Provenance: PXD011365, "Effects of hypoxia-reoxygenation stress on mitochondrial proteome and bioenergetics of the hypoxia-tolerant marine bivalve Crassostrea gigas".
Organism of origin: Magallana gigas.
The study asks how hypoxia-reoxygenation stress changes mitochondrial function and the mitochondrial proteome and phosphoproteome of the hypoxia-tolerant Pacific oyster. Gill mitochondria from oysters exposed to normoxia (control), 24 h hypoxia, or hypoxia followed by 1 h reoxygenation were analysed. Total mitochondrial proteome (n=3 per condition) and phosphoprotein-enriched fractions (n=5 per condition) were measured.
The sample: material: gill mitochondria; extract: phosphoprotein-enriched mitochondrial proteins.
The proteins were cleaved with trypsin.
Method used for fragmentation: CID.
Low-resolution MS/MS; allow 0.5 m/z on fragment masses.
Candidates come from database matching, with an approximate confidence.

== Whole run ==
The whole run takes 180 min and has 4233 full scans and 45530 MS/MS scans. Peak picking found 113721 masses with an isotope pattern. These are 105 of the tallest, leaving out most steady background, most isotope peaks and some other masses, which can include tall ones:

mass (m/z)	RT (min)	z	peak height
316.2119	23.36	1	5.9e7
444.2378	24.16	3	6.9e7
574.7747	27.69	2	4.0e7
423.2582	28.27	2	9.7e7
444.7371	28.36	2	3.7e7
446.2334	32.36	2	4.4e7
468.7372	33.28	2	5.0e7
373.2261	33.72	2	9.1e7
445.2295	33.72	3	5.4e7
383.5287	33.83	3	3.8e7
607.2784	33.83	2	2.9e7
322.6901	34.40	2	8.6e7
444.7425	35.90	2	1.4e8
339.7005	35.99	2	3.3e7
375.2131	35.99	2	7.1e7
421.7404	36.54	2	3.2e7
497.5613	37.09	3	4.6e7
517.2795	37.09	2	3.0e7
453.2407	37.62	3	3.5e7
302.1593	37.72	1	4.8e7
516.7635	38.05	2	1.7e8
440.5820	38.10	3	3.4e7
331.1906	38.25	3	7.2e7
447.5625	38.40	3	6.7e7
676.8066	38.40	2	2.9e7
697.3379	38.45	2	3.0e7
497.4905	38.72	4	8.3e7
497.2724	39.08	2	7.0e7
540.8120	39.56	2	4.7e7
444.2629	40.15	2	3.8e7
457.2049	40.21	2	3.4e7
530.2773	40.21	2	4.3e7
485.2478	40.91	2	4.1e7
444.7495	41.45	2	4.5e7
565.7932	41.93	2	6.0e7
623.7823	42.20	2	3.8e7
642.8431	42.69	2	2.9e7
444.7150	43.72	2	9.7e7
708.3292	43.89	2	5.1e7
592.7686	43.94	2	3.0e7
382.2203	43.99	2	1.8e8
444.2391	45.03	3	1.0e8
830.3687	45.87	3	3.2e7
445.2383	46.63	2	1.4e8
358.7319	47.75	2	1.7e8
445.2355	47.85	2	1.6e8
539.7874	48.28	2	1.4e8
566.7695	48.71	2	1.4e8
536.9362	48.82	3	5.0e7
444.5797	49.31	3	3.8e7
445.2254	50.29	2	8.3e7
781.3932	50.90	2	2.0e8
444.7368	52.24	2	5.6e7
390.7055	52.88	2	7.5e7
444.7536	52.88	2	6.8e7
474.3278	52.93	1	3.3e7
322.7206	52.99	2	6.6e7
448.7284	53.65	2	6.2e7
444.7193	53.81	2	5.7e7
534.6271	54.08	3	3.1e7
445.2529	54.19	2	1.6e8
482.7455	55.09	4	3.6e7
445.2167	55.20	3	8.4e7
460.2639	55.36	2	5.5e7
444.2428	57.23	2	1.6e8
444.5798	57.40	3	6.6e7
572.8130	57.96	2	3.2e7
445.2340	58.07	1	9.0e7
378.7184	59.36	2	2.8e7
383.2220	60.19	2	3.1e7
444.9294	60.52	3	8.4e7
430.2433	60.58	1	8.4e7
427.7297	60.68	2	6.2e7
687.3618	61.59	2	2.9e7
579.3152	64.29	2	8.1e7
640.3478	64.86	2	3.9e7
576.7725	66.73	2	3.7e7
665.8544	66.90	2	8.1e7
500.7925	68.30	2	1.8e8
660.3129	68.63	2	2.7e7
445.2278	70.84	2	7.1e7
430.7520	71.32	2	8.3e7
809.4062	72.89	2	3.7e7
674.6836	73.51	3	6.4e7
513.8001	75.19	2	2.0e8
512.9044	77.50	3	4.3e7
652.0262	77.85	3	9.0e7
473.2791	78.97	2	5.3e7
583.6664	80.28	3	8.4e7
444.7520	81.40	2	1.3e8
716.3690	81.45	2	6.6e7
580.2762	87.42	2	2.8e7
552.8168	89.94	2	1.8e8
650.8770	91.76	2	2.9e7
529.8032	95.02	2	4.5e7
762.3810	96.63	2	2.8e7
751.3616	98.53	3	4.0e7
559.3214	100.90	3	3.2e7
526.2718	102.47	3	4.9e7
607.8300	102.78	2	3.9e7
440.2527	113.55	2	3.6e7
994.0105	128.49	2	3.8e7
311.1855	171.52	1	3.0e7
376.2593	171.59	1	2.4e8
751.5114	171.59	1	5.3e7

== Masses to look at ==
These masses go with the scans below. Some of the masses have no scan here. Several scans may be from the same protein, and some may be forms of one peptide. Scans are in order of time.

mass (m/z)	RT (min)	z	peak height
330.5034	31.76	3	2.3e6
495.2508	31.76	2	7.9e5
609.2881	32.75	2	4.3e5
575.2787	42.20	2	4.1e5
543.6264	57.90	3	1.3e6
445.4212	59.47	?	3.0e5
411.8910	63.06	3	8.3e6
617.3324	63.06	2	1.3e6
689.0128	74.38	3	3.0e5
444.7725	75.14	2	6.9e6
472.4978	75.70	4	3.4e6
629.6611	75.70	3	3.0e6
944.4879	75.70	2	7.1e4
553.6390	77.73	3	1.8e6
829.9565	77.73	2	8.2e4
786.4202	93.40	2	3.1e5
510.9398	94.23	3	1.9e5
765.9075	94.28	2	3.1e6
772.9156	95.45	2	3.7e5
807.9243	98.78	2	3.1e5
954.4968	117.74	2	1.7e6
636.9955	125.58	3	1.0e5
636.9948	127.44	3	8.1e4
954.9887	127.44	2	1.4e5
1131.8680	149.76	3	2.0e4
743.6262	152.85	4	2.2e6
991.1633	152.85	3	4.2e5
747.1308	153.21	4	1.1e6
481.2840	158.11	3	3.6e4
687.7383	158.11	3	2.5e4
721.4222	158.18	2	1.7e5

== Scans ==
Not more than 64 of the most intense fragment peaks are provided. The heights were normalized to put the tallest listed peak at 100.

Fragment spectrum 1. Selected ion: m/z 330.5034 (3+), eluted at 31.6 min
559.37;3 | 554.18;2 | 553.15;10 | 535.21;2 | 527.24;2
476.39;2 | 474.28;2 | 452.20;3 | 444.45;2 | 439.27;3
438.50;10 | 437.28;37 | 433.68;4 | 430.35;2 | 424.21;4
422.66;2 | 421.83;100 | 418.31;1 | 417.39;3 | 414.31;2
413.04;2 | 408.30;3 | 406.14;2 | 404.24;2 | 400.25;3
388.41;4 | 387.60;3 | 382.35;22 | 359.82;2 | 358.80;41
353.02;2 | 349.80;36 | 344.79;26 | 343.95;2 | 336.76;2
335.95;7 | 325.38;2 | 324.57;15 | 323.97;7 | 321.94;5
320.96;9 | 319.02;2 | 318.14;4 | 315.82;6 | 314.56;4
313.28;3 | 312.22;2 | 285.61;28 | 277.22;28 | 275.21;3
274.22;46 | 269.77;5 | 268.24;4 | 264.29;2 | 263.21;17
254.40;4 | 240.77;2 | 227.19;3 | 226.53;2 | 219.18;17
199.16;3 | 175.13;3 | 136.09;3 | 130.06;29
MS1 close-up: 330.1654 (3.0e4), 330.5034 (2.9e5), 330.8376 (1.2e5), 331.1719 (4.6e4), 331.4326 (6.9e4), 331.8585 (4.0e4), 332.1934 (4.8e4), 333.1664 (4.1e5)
Best hit: AHGWTYVR, probability 85% or other, probability 15%
Fragment matches: 136.09 (imm. Y) | 175.13 (y1) | 219.18 (y3++) | 274.22 (y2) | 277.22 (b5++) | 324.57 (p-H2O+++) | 349.80 (b6-H2O++) | 358.80 (b6++) | 382.35 (y6-H2O++) | 437.28 (y3) | 452.20 (b4) | 553.15 (b5) | 554.18 (b5 13C)

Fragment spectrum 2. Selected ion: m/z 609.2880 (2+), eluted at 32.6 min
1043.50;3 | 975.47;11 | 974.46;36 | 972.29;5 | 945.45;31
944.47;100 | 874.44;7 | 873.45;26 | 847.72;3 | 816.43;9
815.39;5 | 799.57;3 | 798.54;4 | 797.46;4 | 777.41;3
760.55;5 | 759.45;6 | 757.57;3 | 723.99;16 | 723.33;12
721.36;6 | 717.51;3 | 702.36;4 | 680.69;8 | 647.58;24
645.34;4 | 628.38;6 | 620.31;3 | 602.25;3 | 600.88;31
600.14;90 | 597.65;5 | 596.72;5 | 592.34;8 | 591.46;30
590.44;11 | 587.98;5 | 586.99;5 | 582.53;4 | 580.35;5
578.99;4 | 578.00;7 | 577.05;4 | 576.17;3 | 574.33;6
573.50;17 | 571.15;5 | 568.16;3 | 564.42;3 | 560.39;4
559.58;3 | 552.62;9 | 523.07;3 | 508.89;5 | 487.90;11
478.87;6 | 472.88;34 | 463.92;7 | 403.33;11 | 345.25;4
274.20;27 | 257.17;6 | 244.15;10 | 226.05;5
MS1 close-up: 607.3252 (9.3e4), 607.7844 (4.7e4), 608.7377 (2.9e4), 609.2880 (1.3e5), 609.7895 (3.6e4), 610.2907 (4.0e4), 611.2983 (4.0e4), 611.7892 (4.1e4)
Best hit: NETGGGEGIEVR, probability 90%
Fragment matches: 226.05 (b2-H2O) | 244.15 (b2) | 257.17 (y2-NH3) | 274.20 (y2) | 345.25 (b3) | 403.33 (y3) | 487.90 (y10++) | 552.62 (y11++) | 573.50 (y5) | 574.33 (y5 13C) | 600.14 (p-H2O++) | 645.34 (b7) | 759.45 (y7) | 797.46 (b9-H2O) | 815.39 (b9) | 816.43 (y8) | 873.45 (y9) | 874.44 (y9 13C) | 944.47 (b10) | 945.45 (b10 13C) | 974.46 (y10) | 975.47 (y10 13C) | 1043.50 (b11)

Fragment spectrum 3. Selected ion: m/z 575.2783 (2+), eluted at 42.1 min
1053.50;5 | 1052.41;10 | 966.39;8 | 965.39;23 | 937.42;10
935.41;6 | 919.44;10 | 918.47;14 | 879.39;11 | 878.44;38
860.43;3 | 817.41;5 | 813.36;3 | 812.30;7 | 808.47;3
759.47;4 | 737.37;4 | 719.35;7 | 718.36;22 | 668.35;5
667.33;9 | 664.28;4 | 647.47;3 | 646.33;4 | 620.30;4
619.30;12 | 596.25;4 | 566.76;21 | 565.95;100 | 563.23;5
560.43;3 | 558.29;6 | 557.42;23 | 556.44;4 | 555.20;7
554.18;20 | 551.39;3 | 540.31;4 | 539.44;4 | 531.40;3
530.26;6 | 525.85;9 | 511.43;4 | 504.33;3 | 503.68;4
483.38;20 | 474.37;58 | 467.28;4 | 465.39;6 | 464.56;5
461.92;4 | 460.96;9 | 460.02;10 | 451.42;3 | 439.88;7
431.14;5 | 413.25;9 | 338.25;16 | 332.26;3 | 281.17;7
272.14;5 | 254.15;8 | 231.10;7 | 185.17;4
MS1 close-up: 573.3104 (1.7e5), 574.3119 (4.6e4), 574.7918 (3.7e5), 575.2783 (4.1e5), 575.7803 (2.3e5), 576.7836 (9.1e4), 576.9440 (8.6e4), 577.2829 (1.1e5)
Best hit: PSSPNISEYR, probability 99%
Fragment matches: 185.17 (b2) | 254.15 (b3-H2O) | 272.14 (b3) | 338.25 (y2) | 439.88 (y7++) | 467.28 (y3) | 474.37 (y8-H2O++) | 483.38 (y8++ or b5) | 554.18 (y4) | 555.20 (y4 13C) | 565.95 (p-H2O++) | 596.25 (b6) | 667.33 (y5) | 668.35 (y5 13C) | 812.30 (b8) | 813.36 (b8 13C) | 860.43 (y7-H2O) | 878.44 (y7) | 879.39 (y7 13C) | 965.39 (y8) | 966.39 (y8 13C) | 1052.41 (y9) | 1053.50 (y9 13C)

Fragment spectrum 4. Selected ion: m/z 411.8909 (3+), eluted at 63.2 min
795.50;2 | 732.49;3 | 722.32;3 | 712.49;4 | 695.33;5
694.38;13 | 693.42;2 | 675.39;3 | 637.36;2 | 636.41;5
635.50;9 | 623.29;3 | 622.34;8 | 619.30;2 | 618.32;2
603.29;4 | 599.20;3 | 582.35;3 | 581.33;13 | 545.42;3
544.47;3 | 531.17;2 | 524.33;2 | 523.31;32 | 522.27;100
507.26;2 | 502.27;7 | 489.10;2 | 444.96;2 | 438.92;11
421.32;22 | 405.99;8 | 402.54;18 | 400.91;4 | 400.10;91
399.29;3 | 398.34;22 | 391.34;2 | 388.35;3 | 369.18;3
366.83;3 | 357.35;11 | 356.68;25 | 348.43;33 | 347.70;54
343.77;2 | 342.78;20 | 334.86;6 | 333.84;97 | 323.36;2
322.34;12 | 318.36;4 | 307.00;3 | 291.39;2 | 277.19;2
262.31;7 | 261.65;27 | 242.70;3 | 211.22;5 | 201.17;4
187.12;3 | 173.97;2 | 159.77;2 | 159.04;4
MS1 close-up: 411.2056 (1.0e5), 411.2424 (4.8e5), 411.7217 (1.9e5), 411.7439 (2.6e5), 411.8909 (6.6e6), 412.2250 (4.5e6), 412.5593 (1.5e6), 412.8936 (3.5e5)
Best hit: ETRDPITVFR, probability 99%
Fragment matches: 261.65 (y4++) | 318.36 (y5++) | 322.34 (y2) | 347.70 (b6-H2O++) | 356.68 (b6++) | 366.83 (y6++) | 398.34 (b7-H2O++) | 405.99 (p-H2O+++) | 421.32 (y3) | 522.27 (y4) | 523.31 (y4 13C) | 581.33 (b5-H2O) | 599.20 (b5) | 635.50 (y5) | 694.38 (b6-H2O) | 695.33 (b6-H2O 13C) | 712.49 (b6) | 732.49 (y6)

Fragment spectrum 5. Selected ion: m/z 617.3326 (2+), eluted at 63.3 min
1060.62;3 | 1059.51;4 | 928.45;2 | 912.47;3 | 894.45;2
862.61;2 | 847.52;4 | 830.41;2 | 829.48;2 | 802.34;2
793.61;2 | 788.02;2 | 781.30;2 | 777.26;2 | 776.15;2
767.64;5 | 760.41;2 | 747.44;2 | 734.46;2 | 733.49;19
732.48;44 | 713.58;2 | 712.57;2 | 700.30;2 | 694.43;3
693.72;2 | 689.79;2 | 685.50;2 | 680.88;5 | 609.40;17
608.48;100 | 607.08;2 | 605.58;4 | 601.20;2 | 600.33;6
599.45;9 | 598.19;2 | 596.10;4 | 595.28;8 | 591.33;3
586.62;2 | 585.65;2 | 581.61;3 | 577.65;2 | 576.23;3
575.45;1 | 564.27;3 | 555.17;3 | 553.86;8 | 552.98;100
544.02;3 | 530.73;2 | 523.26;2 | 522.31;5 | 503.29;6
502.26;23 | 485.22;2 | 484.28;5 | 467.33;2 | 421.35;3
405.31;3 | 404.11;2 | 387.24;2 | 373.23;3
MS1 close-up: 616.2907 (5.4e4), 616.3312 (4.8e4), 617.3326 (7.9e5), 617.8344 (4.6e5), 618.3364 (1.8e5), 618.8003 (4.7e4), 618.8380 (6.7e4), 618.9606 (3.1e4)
The same neutral mass as scan 4, at another charge and at about the same time. The peaks in common include that scan's b5, y3, y4 and y6.
Best hit: ETRDPITVFR, probability 99%
Fragment matches: 387.24 (b3) | 421.35 (y3) | 484.28 (b4-H2O) | 502.26 (b4) | 503.29 (b4 13C) | 522.31 (y4) | 523.26 (y4 13C) | 552.98 (y9++) | 599.45 (b5) | 608.48 (p-H2O++) | 694.43 (b6-H2O) | 732.48 (y6) | 733.49 (y6 13C) | 829.48 (y7-H2O) | 847.52 (y7) | 912.47 (b8) | 1059.51 (b9) | 1060.62 (b9 13C)

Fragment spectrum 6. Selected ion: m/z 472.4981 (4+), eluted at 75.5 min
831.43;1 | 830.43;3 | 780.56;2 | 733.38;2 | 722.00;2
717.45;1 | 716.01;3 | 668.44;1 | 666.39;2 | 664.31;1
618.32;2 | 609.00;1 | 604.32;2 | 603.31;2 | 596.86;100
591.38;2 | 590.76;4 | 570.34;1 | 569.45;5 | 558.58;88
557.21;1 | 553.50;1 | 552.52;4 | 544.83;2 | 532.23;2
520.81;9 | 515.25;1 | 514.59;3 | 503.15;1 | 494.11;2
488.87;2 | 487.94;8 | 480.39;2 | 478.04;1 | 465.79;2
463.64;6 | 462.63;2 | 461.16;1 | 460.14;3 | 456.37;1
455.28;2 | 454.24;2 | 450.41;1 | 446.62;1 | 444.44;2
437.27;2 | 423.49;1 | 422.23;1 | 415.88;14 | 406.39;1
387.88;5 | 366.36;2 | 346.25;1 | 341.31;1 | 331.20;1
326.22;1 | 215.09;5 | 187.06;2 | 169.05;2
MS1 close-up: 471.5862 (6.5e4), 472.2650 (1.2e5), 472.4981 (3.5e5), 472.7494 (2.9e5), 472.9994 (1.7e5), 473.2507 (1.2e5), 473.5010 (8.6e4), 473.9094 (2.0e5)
Best hit: VDIEVDKEIDKAADQAK, probability 99%
Fragment matches: 187.06 (a2) | 215.09 (b2) | 520.81 (y14+++) | 558.58 (y15+++) | 596.86 (y16+++) | 716.01 (y13++) | 780.56 (y14++)

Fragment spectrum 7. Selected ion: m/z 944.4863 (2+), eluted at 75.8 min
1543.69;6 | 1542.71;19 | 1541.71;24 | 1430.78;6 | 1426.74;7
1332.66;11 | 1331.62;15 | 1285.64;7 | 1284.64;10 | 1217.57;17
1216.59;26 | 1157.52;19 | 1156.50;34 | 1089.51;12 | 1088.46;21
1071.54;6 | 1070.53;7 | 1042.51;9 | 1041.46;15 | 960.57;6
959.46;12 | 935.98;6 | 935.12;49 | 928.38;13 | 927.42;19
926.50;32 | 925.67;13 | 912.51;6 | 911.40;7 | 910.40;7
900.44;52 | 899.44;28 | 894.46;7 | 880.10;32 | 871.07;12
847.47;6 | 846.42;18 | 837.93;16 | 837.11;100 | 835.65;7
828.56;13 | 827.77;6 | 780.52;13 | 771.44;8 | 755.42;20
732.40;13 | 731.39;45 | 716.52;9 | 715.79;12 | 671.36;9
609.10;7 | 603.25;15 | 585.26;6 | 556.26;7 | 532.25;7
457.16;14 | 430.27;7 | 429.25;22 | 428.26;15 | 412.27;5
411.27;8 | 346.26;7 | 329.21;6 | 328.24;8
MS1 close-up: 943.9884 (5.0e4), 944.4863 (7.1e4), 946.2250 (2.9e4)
Best hit: VDIEVDKEIDKAADQAK selected as M+1, probability 99%
Fragment matches: 328.24 (b3) | 346.26 (y3) | 429.25 (a4) | 457.16 (b4) | 532.25 (y5) | 556.26 (b5) | 585.26 (y6-H2O) | 603.25 (y6) | 671.36 (b6) | 715.79 (y13++) | 731.39 (y7) | 732.40 (y7 13C) | 780.52 (y14++) | 837.11 (y15++) | 846.42 (y8) | 847.47 (y8 13C) | 871.07 (b16++) | 894.46 (y16++) | 900.44 (a8) | 910.40 (b8-H2O) | 911.40 (b8-NH3) | 935.12 (p-H2O++) | 959.46 (y9) | 960.57 (y9 13C) | 1041.46 (b9) | 1042.51 (b9 13C) | 1070.53 (y10-H2O) | 1088.46 (y10) | 1089.51 (y10 13C) | 1156.50 (b10) | 1157.52 (b10 13C) | 1216.59 (y11) | 1217.57 (y11 13C) | 1284.64 (b11) | 1285.64 (b11 13C) | 1331.62 (y12) | 1332.66 (y12 13C) | 1426.74 (b13) | 1430.78 (y13) | 1541.71 (b14)

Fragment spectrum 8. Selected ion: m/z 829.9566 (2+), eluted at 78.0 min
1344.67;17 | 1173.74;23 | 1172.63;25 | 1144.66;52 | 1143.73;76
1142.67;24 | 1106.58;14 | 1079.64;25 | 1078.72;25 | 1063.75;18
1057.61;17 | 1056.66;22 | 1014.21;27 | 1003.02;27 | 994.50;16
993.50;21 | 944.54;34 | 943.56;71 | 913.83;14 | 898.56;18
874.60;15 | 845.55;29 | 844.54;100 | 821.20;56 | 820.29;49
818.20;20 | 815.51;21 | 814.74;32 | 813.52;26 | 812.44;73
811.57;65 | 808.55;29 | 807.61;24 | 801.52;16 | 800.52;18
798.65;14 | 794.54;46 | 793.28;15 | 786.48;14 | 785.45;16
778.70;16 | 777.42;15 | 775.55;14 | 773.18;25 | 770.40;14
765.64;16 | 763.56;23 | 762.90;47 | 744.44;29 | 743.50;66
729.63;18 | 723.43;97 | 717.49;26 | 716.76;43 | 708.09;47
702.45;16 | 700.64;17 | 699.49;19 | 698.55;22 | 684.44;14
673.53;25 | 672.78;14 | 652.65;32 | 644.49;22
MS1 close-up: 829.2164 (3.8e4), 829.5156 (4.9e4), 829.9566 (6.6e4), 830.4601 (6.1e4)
Best hit: ILEC(cam)SLVTPEELKK, probability 99%
Fragment matches: 652.65 (y11++) | 743.50 (y6) | 744.44 (y6 13C) | 821.20 (p-H2O++) | 844.54 (y7) | 845.55 (y7 13C) | 898.56 (b8-H2O) | 943.56 (y8) | 944.54 (y8 13C) | 1056.66 (y9) | 1057.61 (y9 13C) | 1142.67 (b10) | 1143.73 (y10) | 1144.66 (y10 13C)

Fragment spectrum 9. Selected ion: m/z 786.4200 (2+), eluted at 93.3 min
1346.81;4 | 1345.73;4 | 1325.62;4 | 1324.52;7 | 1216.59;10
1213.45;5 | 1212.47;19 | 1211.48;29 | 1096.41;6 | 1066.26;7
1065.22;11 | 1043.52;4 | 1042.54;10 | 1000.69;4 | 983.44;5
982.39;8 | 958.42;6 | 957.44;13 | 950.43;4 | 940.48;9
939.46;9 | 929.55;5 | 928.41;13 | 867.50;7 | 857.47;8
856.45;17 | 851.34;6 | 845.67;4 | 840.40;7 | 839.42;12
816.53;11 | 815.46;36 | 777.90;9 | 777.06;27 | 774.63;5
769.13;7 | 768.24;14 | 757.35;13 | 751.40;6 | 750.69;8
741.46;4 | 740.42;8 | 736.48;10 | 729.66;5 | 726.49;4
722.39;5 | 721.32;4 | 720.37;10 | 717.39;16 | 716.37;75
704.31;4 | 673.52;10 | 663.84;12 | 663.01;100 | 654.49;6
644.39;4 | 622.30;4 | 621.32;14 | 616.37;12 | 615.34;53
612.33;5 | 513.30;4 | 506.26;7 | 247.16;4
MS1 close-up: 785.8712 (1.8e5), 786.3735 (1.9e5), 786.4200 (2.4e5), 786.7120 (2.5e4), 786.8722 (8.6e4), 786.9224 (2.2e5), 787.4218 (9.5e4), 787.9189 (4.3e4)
Best hit: ILEC(pam)NLVTPEELK, probability 90%
Fragment matches: 615.34 (y5) | 616.37 (y5 13C) | 644.39 (b5) | 673.52 (y11++) | 716.37 (y6) | 717.39 (y6 13C) | 740.42 (b6-NH3) | 741.46 (b6-NH3 13C) | 757.35 (b6) | 815.46 (y7) | 816.53 (y7 13C) | 839.42 (b7-NH3) | 840.40 (b7-NH3 13C) | 856.45 (b7) | 857.47 (b7 13C) | 928.41 (y8) | 939.46 (b8-H2O) | 957.44 (b8) | 958.42 (b8 13C) | 1042.54 (y9) | 1043.52 (y9 13C) | 1216.59 (y10) | 1345.73 (y11) | 1346.81 (y11 13C)

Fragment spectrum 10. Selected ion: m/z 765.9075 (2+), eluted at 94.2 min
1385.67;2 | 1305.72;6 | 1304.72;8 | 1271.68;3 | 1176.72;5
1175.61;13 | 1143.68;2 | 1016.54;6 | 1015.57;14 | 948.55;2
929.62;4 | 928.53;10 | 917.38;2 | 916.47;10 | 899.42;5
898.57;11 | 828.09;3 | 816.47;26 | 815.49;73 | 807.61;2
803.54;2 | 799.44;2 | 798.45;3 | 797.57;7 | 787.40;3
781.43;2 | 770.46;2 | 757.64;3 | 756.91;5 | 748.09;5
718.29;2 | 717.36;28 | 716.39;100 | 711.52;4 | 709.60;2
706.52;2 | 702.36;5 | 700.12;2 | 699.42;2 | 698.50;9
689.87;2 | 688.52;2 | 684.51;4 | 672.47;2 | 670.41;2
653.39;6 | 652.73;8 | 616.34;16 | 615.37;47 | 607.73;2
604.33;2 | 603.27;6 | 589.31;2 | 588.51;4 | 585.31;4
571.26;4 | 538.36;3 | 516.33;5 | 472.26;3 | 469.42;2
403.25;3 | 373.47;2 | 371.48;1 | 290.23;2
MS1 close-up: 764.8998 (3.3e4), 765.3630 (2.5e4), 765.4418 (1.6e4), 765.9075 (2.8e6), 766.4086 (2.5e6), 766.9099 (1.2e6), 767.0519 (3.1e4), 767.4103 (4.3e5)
Compared with scan 8, this peptide measures about 128.10 Da lighter. Moved by the same mass: that scan's y6 to 615.37 (y5 here), y7 to 716.39 (y6 here), y8 to 815.49 (y7 here), y9 to 928.53 (y8 here), y10 to 1015.57 (y9 here).
Best hit: ILEC(cam)SLVTPEELK, probability 99%
Fragment matches: 516.33 (b4) | 585.31 (b5-H2O) | 588.51 (y10++) | 603.27 (b5) | 604.33 (b5 13C) | 615.37 (y5) | 616.34 (y5 13C) | 698.50 (b6-H2O or y6-H2O) | 709.60 (y12++) | 716.39 (y6) | 717.36 (y6 13C) | 756.91 (p-H2O++) | 787.40 (a7) | 815.49 (y7) | 816.47 (y7 13C) | 898.57 (b8-H2O) | 899.42 (b8-H2O 13C) | 916.47 (b8) | 917.38 (b8 13C) | 928.53 (y8) | 929.62 (y8 13C) | 1015.57 (y9) | 1016.54 (y9 13C) | 1175.61 (y10) | 1176.72 (y10 13C) | 1271.68 (b11) | 1304.72 (y11) | 1305.72 (y11 13C)

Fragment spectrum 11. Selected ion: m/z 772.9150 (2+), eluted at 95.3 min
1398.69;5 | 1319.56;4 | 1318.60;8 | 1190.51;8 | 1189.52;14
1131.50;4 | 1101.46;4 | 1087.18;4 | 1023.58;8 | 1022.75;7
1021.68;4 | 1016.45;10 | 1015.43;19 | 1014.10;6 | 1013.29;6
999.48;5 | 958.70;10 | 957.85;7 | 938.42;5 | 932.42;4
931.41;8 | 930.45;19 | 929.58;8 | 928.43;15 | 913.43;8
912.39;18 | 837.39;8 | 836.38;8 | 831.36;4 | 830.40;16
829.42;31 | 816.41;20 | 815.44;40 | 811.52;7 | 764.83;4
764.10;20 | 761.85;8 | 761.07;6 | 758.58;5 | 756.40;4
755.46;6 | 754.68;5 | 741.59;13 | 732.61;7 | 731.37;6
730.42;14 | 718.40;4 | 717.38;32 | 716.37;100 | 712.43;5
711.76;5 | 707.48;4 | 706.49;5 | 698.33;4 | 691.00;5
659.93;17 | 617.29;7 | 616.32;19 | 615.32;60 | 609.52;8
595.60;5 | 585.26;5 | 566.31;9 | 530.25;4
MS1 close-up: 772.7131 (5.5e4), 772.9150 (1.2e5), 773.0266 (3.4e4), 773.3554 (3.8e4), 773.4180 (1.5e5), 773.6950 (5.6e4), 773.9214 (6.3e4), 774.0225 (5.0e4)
Compared with scan 10, this peptide measures about 14.01 Da heavier. The peaks in common include that scan's y5, y6, y7, y8 and y9. Shifted by that mass: scan 10's b4 to 530.25, b5 to 617.29, b8 to 930.45, y10 to 1189.52, y11 to 1318.60.
Best hit: ILEC(pam)SLVTPEELK, probability 90%
Fragment matches: 530.25 (b4) | 615.32 (y5) | 616.32 (y5 13C) | 617.29 (b5) | 659.93 (y11++) | 698.33 (y6-H2O) | 712.43 (b6-H2O) | 716.37 (y6) | 717.38 (y6 13C) | 730.42 (b6) | 731.37 (b6 13C) | 764.10 (p-H2O++) | 815.44 (y7) | 816.41 (y7 13C) | 829.42 (b7) | 830.40 (b7 13C) | 912.39 (b8-H2O) | 913.43 (b8-H2O 13C) | 928.43 (y8) | 929.58 (y8 13C) | 930.45 (b8) | 931.41 (b8 13C) | 999.48 (a9) | 1015.43 (y9) | 1016.45 (y9 13C) | 1189.52 (y10) | 1190.51 (y10 13C) | 1318.60 (y11) | 1319.56 (y11 13C) | 1398.69 (b12)

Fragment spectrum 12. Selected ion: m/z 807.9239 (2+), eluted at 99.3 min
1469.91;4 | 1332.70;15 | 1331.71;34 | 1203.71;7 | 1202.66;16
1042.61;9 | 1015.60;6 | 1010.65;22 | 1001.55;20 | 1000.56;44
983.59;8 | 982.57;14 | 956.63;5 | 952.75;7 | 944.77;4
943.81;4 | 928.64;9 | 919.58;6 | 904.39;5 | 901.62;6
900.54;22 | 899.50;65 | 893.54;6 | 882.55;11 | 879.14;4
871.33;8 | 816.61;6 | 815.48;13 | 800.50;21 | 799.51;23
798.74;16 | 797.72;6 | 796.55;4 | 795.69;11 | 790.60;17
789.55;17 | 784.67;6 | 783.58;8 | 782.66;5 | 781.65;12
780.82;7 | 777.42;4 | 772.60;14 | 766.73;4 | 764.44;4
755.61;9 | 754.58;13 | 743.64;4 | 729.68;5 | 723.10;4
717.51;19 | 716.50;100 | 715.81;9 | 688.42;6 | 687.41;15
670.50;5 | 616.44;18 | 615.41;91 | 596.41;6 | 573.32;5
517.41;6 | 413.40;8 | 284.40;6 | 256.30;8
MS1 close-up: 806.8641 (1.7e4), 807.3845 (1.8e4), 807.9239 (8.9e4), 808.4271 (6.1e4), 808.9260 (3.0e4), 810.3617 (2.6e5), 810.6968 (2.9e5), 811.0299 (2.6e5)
Relative to scan 9, this peptide measures about 43.01 Da heavier. The peaks in common include that scan's y5, y6, y7, y8 and y9. Moved by the same mass: scan 9's b5 to 687.41, b6 to 800.50, b7 to 899.50, b8 to 1000.56.
Best hit: (cam)-ILEC(cam)NLVTPEELK, probability 85% or other, probability 15%
Fragment matches: 256.30 (a2) | 284.40 (b2) | 413.40 (b3) | 573.32 (b4) | 615.41 (y5) | 616.44 (y5 13C) | 687.41 (b5) | 688.42 (b5 13C) | 716.50 (y6) | 717.51 (y6 13C) | 723.10 (y12++) | 798.74 (p-H2O++) | 800.50 (b6) | 815.48 (y7) | 816.61 (y7 13C) | 882.55 (b7-NH3) | 899.50 (b7) | 900.54 (b7 13C) | 928.64 (y8) | 982.57 (b8-H2O) | 1000.56 (b8) | 1001.55 (b8 13C) | 1042.61 (y9) | 1202.66 (y10) | 1203.71 (y10 13C) | 1331.71 (y11) | 1332.70 (y11 13C)

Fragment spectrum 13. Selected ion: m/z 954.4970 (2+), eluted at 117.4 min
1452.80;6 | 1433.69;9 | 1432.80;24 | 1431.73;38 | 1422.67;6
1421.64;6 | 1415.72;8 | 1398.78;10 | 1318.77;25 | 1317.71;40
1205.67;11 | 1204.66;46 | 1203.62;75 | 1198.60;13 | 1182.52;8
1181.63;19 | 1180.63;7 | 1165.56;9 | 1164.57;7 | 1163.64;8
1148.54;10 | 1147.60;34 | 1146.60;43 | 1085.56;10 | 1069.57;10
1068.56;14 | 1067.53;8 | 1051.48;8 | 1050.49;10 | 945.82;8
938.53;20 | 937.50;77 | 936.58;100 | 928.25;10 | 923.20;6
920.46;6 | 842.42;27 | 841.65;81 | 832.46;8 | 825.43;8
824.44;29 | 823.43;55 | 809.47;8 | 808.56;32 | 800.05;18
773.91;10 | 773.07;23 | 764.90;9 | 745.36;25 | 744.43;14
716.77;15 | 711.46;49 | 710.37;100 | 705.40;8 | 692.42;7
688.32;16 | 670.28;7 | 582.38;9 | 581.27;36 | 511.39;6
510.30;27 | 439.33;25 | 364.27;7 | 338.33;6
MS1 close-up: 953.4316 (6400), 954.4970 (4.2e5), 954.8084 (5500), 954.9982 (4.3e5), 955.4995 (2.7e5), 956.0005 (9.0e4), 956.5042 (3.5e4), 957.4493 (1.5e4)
Best hit: EYALNNGPILIEAATYR, probability 99%
Fragment matches: 338.33 (y2) | 364.27 (b3) | 439.33 (y3) | 510.30 (y4) | 511.39 (y4 13C) | 581.27 (y5) | 582.38 (y5 13C) | 688.32 (b6-NH3) | 692.42 (y6-H2O) | 705.40 (b6) | 710.37 (y6) | 711.46 (y6 13C) | 744.43 (b7-H2O) | 745.36 (b7-NH3) | 773.07 (y14++) | 808.56 (y15++) | 823.43 (y7) | 824.44 (y7 13C) | 936.58 (y8) | 945.82 (p-H2O++) | 1067.53 (b10-H2O) | 1068.56 (b10-NH3) | 1069.57 (b10-NH3 13C) | 1085.56 (b10) | 1146.60 (y10) | 1147.60 (y10 13C) | 1180.63 (b11-H2O) | 1181.63 (b11-NH3) | 1182.52 (b11-NH3 13C) | 1198.60 (b11) | 1203.62 (y11) | 1204.66 (y11 13C) | 1317.71 (y12) | 1318.77 (y12 13C) | 1398.78 (b13) | 1431.73 (y13) | 1432.80 (y13 13C) | 1452.80 (b14-NH3)

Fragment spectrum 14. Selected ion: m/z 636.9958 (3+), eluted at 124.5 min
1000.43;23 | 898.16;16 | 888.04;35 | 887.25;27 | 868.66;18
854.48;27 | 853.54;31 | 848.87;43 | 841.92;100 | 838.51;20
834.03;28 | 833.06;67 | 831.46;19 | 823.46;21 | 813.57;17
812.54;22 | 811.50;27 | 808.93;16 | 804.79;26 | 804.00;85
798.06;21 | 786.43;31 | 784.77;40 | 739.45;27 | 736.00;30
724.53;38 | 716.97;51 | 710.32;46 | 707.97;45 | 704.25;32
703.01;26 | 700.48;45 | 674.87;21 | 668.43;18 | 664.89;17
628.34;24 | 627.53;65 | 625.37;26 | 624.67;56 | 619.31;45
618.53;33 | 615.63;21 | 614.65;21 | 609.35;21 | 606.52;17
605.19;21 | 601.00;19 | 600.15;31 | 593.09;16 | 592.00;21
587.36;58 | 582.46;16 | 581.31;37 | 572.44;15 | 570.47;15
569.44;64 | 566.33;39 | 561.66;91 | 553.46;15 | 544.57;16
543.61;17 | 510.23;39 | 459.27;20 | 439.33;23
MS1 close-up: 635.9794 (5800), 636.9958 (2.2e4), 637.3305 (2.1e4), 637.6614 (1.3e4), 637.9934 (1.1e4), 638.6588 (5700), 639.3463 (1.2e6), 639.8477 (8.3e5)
Compared with scan 13, this peptide measures about 0.99 Da heavier. The peaks in common include scan 13's y3, y4, y5, y6, y7 and y15++.
Best hit: EYALNN(deam)GPILIEAATYR, probability 75% or EYALN(deam)NGPILIEAATYR, probability 15%
Fragment matches, taking the likeliest candidate: 439.33 (y3) | 459.27 (b4-H2O) | 510.23 (y4) | 581.31 (y5) | 582.46 (y5 13C) | 664.89 (b12++) | 700.48 (b13++) | 710.32 (y6) | 716.97 (y13++) | 736.00 (b14++) | 786.43 (b15++) | 808.93 (y15++) | 823.46 (y7)

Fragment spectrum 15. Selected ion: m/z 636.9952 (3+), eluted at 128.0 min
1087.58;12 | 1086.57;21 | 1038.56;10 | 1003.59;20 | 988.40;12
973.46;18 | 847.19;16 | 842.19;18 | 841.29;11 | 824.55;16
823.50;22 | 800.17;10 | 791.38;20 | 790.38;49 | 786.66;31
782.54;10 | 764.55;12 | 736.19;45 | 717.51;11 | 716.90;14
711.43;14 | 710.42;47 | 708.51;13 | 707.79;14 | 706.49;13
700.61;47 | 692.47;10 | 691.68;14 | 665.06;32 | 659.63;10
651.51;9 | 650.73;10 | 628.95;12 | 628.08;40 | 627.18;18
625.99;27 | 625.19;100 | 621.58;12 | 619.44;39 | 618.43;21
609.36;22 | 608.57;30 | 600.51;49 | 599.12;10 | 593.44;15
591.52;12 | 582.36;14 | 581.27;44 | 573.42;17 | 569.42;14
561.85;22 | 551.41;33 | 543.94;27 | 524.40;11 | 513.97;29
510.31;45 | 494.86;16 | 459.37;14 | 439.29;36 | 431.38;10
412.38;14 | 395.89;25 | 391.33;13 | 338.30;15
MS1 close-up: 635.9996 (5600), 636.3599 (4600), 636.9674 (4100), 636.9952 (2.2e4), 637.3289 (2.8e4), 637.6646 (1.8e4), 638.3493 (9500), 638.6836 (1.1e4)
Against scan 13, this peptide measures about 0.98 Da heavier. The peaks in common include that scan's y2, y3, y4, y5, y6 and y7.
Best hit: EYALNN(deam)GPILIEAATYR, probability 90% or EYALN(deam)NGPILIEAATYR, probability 5%
Fragment matches, taking the likeliest candidate: 338.30 (y2) | 412.38 (y7++) | 439.29 (y3) | 510.31 (y4) | 543.94 (b10++) | 581.27 (y5) | 582.36 (y5 13C) | 600.51 (b11++) | 665.06 (b12++) | 700.61 (b13++) | 710.42 (y6) | 711.43 (y6 13C) | 716.90 (y13++) | 736.19 (b14++) | 786.66 (b15++) | 823.50 (y7) | 973.46 (b9) | 1086.57 (b10) | 1087.58 (b10 13C)

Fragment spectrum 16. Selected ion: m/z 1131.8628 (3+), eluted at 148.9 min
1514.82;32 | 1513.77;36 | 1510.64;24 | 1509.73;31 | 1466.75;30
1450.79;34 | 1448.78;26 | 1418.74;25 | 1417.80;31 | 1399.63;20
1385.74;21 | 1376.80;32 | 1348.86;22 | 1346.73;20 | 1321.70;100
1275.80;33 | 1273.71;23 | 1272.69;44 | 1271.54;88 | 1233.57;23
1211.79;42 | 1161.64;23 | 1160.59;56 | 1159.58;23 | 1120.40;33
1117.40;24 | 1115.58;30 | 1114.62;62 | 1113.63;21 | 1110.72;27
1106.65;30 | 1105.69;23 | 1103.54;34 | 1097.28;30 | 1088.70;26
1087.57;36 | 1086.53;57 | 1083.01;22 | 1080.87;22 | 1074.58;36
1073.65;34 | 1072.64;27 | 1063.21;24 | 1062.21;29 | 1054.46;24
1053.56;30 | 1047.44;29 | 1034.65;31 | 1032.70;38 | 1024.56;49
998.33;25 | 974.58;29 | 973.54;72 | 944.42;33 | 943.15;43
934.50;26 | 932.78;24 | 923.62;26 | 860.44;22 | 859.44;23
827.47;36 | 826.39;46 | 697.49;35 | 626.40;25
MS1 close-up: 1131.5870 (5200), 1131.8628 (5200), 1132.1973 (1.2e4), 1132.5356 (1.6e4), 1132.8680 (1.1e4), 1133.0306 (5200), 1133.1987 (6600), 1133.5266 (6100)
Best hit: YENKPNIC(pam)VTLYGDGAANQGQLFEAYNMAK, probability 35% or other, probability 65%
Fragment matches: 626.40 (y5) | 697.49 (y6) | 826.39 (y7) | 859.44 (b7) | 943.15 (y18++) | 973.54 (y8) | 974.58 (y8 13C) | 998.33 (b18++) | 1024.56 (y19++) | 1034.65 (y28+++) | 1062.21 (b19++) | 1086.53 (y9) | 1087.57 (y9 13C) | 1114.62 (b9-H2O) | 1115.58 (b9-H2O 13C) | 1233.57 (b10) | 1271.54 (y11) | 1272.69 (y11 13C) | 1346.73 (b11) | 1399.63 (y12) | 1509.73 (b12) | 1510.64 (b12 13C) | 1513.77 (y13) | 1514.82 (y13 13C)

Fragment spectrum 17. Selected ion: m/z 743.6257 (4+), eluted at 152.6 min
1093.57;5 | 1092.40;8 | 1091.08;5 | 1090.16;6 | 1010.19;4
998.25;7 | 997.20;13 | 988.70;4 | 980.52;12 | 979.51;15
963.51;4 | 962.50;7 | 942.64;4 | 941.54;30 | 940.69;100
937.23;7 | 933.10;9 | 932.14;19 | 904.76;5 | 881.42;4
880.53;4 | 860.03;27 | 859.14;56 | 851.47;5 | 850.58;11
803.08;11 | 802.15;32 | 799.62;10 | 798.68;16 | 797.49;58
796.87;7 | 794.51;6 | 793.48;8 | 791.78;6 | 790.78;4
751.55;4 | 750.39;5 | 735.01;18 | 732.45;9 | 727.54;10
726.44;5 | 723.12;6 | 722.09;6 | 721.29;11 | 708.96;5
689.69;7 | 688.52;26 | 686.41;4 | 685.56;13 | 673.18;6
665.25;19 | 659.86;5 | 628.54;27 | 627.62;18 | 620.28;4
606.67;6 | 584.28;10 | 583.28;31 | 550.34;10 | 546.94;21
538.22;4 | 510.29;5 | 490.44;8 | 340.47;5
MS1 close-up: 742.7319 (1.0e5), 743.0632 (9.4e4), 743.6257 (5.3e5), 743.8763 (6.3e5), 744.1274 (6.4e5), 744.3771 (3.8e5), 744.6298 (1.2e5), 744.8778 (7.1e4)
Best hit: KDPEIPLGELYNNIYIHPDPDYTVR, probability 99%
Fragment matches: 490.44 (b9++) | 538.22 (y4) | 546.94 (b10++) | 550.34 (y9++) | 583.28 (b5) | 584.28 (b5 13C) | 627.62 (y15+++) | 628.54 (b11++) | 685.56 (b12++) | 688.52 (y11++) | 732.45 (y6-H2O) | 750.39 (y6) | 793.48 (b7) | 797.49 (y20+++) | 802.15 (y13++) | 859.14 (y14++) | 880.53 (b15++) | 937.23 (b16++) | 940.69 (y15++) | 979.51 (b9) | 1090.16 (y18++) | 1092.40 (b10) | 1093.57 (b10 13C)

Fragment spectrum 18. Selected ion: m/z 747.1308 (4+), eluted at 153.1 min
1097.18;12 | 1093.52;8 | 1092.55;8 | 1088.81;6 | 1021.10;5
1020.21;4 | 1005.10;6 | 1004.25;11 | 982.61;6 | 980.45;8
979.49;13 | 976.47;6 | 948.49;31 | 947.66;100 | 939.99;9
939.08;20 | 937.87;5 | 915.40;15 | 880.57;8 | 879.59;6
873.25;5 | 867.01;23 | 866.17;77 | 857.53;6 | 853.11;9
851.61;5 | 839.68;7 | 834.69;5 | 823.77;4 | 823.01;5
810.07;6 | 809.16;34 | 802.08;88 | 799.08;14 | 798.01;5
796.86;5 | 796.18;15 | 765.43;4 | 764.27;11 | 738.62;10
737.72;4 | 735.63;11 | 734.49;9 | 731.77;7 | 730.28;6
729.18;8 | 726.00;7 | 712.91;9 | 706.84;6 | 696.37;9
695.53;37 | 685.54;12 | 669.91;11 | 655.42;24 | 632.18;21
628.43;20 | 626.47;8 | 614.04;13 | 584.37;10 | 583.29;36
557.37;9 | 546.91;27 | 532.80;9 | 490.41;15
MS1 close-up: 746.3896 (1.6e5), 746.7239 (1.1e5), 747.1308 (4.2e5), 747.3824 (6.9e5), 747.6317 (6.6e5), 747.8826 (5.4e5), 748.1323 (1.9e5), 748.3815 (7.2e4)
Best hit: no peptide assigned

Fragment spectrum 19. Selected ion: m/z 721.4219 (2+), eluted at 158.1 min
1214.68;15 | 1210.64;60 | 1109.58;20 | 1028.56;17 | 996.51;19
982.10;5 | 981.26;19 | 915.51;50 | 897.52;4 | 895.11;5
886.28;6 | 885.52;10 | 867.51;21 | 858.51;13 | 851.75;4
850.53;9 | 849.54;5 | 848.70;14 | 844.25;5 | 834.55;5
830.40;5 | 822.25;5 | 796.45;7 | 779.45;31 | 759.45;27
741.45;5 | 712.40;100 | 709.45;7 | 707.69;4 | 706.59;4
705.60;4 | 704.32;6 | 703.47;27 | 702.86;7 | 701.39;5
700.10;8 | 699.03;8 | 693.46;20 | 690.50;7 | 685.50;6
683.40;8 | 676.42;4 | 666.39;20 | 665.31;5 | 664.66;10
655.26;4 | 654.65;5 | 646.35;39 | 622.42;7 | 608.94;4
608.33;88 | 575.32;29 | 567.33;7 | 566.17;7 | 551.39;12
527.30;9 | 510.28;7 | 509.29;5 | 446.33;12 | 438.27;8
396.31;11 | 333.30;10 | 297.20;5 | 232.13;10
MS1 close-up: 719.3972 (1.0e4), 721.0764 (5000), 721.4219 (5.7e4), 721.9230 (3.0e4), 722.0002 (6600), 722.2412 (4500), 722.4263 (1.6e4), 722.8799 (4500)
Best hit: (cam)-GISVLGVLAELTGR, probability 45% or other, probability 55%
Fragment matches: 232.13 (y2) | 297.20 (b3-H2O) | 333.30 (y3) | 396.31 (b4-H2O) | 446.33 (y4) | 509.29 (b5-H2O) | 510.28 (b5-NH3) | 527.30 (b5) | 566.17 (b6-H2O) | 575.32 (y5) | 608.33 (y12++) | 646.35 (y6) | 664.66 (y13++) | 665.31 (b7-H2O) | 683.40 (b7) | 712.40 (p-H2O++) | 741.45 (y7-H2O) | 759.45 (y7) | 796.45 (b8) | 858.51 (y8) | 867.51 (b9) | 897.52 (y9-H2O) | 915.51 (y9) | 996.51 (b10) | 1028.56 (y10) | 1109.58 (b11) | 1210.64 (b12) | 1214.68 (y12)

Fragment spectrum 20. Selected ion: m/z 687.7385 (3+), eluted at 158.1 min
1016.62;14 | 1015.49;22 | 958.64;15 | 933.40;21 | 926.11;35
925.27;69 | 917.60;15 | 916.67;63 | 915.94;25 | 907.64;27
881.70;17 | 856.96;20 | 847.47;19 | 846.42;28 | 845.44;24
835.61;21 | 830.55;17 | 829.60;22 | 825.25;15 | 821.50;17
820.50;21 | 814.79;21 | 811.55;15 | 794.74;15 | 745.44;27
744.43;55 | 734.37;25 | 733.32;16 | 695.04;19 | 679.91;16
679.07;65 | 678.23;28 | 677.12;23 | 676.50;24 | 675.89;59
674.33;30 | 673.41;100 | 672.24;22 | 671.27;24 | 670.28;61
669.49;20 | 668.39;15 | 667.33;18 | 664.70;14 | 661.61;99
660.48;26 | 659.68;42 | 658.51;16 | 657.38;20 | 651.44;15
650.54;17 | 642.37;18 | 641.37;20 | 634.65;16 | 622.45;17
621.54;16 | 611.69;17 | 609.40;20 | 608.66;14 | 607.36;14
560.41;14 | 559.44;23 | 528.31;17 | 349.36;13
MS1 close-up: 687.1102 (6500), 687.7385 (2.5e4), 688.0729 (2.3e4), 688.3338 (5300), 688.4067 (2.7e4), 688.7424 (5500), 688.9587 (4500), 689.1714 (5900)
Best hit: VISPIFYIIGLTANPITTK, probability 99%
Fragment matches: 349.36 (y3) | 559.44 (y5) | 621.54 (y12++) | 657.38 (b6) | 659.68 (b12++) | 673.41 (y6) | 674.33 (y6 13C) | 695.04 (b13++) | 744.43 (y7) | 745.44 (y7 13C) | 820.50 (b7) | 845.44 (y8) | 856.96 (b16++) | 881.70 (y16++) | 907.64 (b17++) | 925.27 (y17++) | 958.64 (y9) | 1015.49 (y10) | 1016.62 (y10 13C)

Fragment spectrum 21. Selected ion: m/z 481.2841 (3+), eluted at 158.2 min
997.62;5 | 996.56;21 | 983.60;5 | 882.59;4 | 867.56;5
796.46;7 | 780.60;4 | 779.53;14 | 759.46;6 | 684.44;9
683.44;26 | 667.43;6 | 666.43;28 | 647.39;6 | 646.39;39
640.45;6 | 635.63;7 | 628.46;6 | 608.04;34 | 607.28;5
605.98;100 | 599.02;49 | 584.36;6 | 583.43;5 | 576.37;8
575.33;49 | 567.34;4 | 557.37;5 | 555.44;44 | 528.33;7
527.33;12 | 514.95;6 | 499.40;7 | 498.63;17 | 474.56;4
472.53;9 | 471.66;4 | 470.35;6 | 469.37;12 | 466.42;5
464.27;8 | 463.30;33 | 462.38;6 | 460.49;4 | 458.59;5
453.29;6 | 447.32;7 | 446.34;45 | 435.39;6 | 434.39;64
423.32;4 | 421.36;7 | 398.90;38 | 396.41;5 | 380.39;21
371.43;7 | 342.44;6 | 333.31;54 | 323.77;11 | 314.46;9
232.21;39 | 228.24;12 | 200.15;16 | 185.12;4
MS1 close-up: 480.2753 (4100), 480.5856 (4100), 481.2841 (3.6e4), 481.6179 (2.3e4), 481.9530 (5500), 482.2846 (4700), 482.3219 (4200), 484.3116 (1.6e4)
Best hit: (cam)-GISVLGVLAELTGR, probability 50% or other, probability 50%
Fragment matches: 200.15 (a2) | 228.24 (b2) | 232.21 (y2) | 323.77 (y6++) | 333.31 (y3) | 380.39 (y7++) | 398.90 (b8++) | 434.39 (b9++) | 446.34 (y4) | 447.32 (y4 13C) | 498.63 (b10++) | 514.95 (y10++) | 527.33 (b5) | 555.44 (b11++) | 557.37 (y5-H2O) | 575.33 (y5) | 576.37 (y5 13C) | 584.36 (b6) | 599.02 (y12-H2O++) | 605.98 (b12++) | 608.04 (y12++) | 628.46 (y6-H2O) | 646.39 (y6) | 647.39 (y6 13C) | 683.44 (b7) | 684.44 (b7 13C) | 759.46 (y7) | 796.46 (b8) | 867.56 (b9) | 996.56 (b10) | 997.62 (b10 13C)

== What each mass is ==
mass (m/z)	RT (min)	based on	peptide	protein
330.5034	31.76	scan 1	AHGWTYVR	pyruvate dehydrogenase (acetyl-transferring) (K1QI11)
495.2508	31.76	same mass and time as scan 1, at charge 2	AHGWTYVR	pyruvate dehydrogenase (acetyl-transferring) (K1QI11)
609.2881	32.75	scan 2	NETGGGEGIEVR	Phosphatidylinositol transfer protein N-terminal domain-containing protein (A0A8W8KIJ1)
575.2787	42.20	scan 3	PSSPNISEYR	Phosphatidylinositol transfer protein N-terminal domain-containing protein (A0A8W8KIJ1)
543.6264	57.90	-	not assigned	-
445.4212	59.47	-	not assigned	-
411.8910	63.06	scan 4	ETRDPITVFR	pyruvate dehydrogenase (acetyl-transferring) (K1QI11)
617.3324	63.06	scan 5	ETRDPITVFR	pyruvate dehydrogenase (acetyl-transferring) (K1QI11)
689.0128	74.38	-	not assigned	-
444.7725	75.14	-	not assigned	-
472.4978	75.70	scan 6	VDIEVDKEIDKAADQAK	pyruvate dehydrogenase (acetyl-transferring) (K1QI11)
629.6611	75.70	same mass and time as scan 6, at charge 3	VDIEVDKEIDKAADQAK	pyruvate dehydrogenase (acetyl-transferring) (K1QI11)
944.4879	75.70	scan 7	VDIEVDKEIDKAADQAK selected as M+1	pyruvate dehydrogenase (acetyl-transferring) (K1QI11)
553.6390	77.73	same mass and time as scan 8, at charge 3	ILEC(cam)SLVTPEELKK	a variant or close relative of pyruvate dehydrogenase (acetyl-transferring) (K1QI11)
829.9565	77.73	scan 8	ILEC(cam)SLVTPEELKK	a variant or close relative of pyruvate dehydrogenase (acetyl-transferring) (K1QI11)
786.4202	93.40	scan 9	ILEC(pam)NLVTPEELK	pyruvate dehydrogenase (acetyl-transferring) (K1QI11)
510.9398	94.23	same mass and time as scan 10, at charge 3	ILEC(cam)SLVTPEELK	a variant or close relative of pyruvate dehydrogenase (acetyl-transferring) (K1QI11)
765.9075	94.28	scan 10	ILEC(cam)SLVTPEELK	a variant or close relative of pyruvate dehydrogenase (acetyl-transferring) (K1QI11)
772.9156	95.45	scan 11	ILEC(pam)SLVTPEELK	a variant or close relative of pyruvate dehydrogenase (acetyl-transferring) (K1QI11)
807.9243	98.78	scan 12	(cam)-ILEC(cam)NLVTPEELK	pyruvate dehydrogenase (acetyl-transferring) (K1QI11)
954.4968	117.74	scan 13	EYALNNGPILIEAATYR	pyruvate dehydrogenase (acetyl-transferring) (K1QI11)
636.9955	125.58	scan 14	EYALNN(deam)GPILIEAATYR (site uncertain)	pyruvate dehydrogenase (acetyl-transferring) (K1QI11)
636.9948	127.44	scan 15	EYALNN(deam)GPILIEAATYR (site uncertain)	pyruvate dehydrogenase (acetyl-transferring) (K1QI11)
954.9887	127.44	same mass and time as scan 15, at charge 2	EYALNN(deam)GPILIEAATYR (site uncertain)	pyruvate dehydrogenase (acetyl-transferring) (K1QI11)
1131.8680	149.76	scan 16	YENKPNIC(pam)VTLYGDGAANQGQLFEAYNMAK (only a guess)	pyruvate dehydrogenase (acetyl-transferring) (K1QI11), if the peptide is right
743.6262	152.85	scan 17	KDPEIPLGELYNNIYIHPDPDYTVR	pyruvate dehydrogenase (acetyl-transferring) (K1QI11)
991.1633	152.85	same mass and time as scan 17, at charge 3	KDPEIPLGELYNNIYIHPDPDYTVR	pyruvate dehydrogenase (acetyl-transferring) (K1QI11)
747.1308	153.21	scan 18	not assigned	-
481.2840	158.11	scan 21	(cam)-GISVLGVLAELTGR (uncertain)	a variant or close relative of pyruvate dehydrogenase (acetyl-transferring) (K1QI11), if the peptide is right
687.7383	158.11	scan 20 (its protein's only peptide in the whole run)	VISPIFYIIGLTANPITTK	G-protein coupled receptors family 1 profile domain-containing protein (K1P4L2) (rests on one peptide)
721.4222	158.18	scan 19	(cam)-GISVLGVLAELTGR (only a guess)	a variant or close relative of pyruvate dehydrogenase (acetyl-transferring) (K1QI11), if the peptide is right

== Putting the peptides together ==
- Scans 1, 4, 5, 6, 7, 8, 9, 10, 11, 12, 13, 14, 15 and 17: 8 peptides of pyruvate dehydrogenase (acetyl-transferring) (CGI_10004181, K1QI11, Magallana gigas) or of its close relatives. Scans 16, 19 and 21 may belong here too.
- Scans 2 and 3: 2 peptides of Phosphatidylinositol transfer protein N-terminal domain-containing protein (A0A8W8KIJ1, Magallana gigas). These scans cover residues 2-11 and 35-46 of its 288 residues.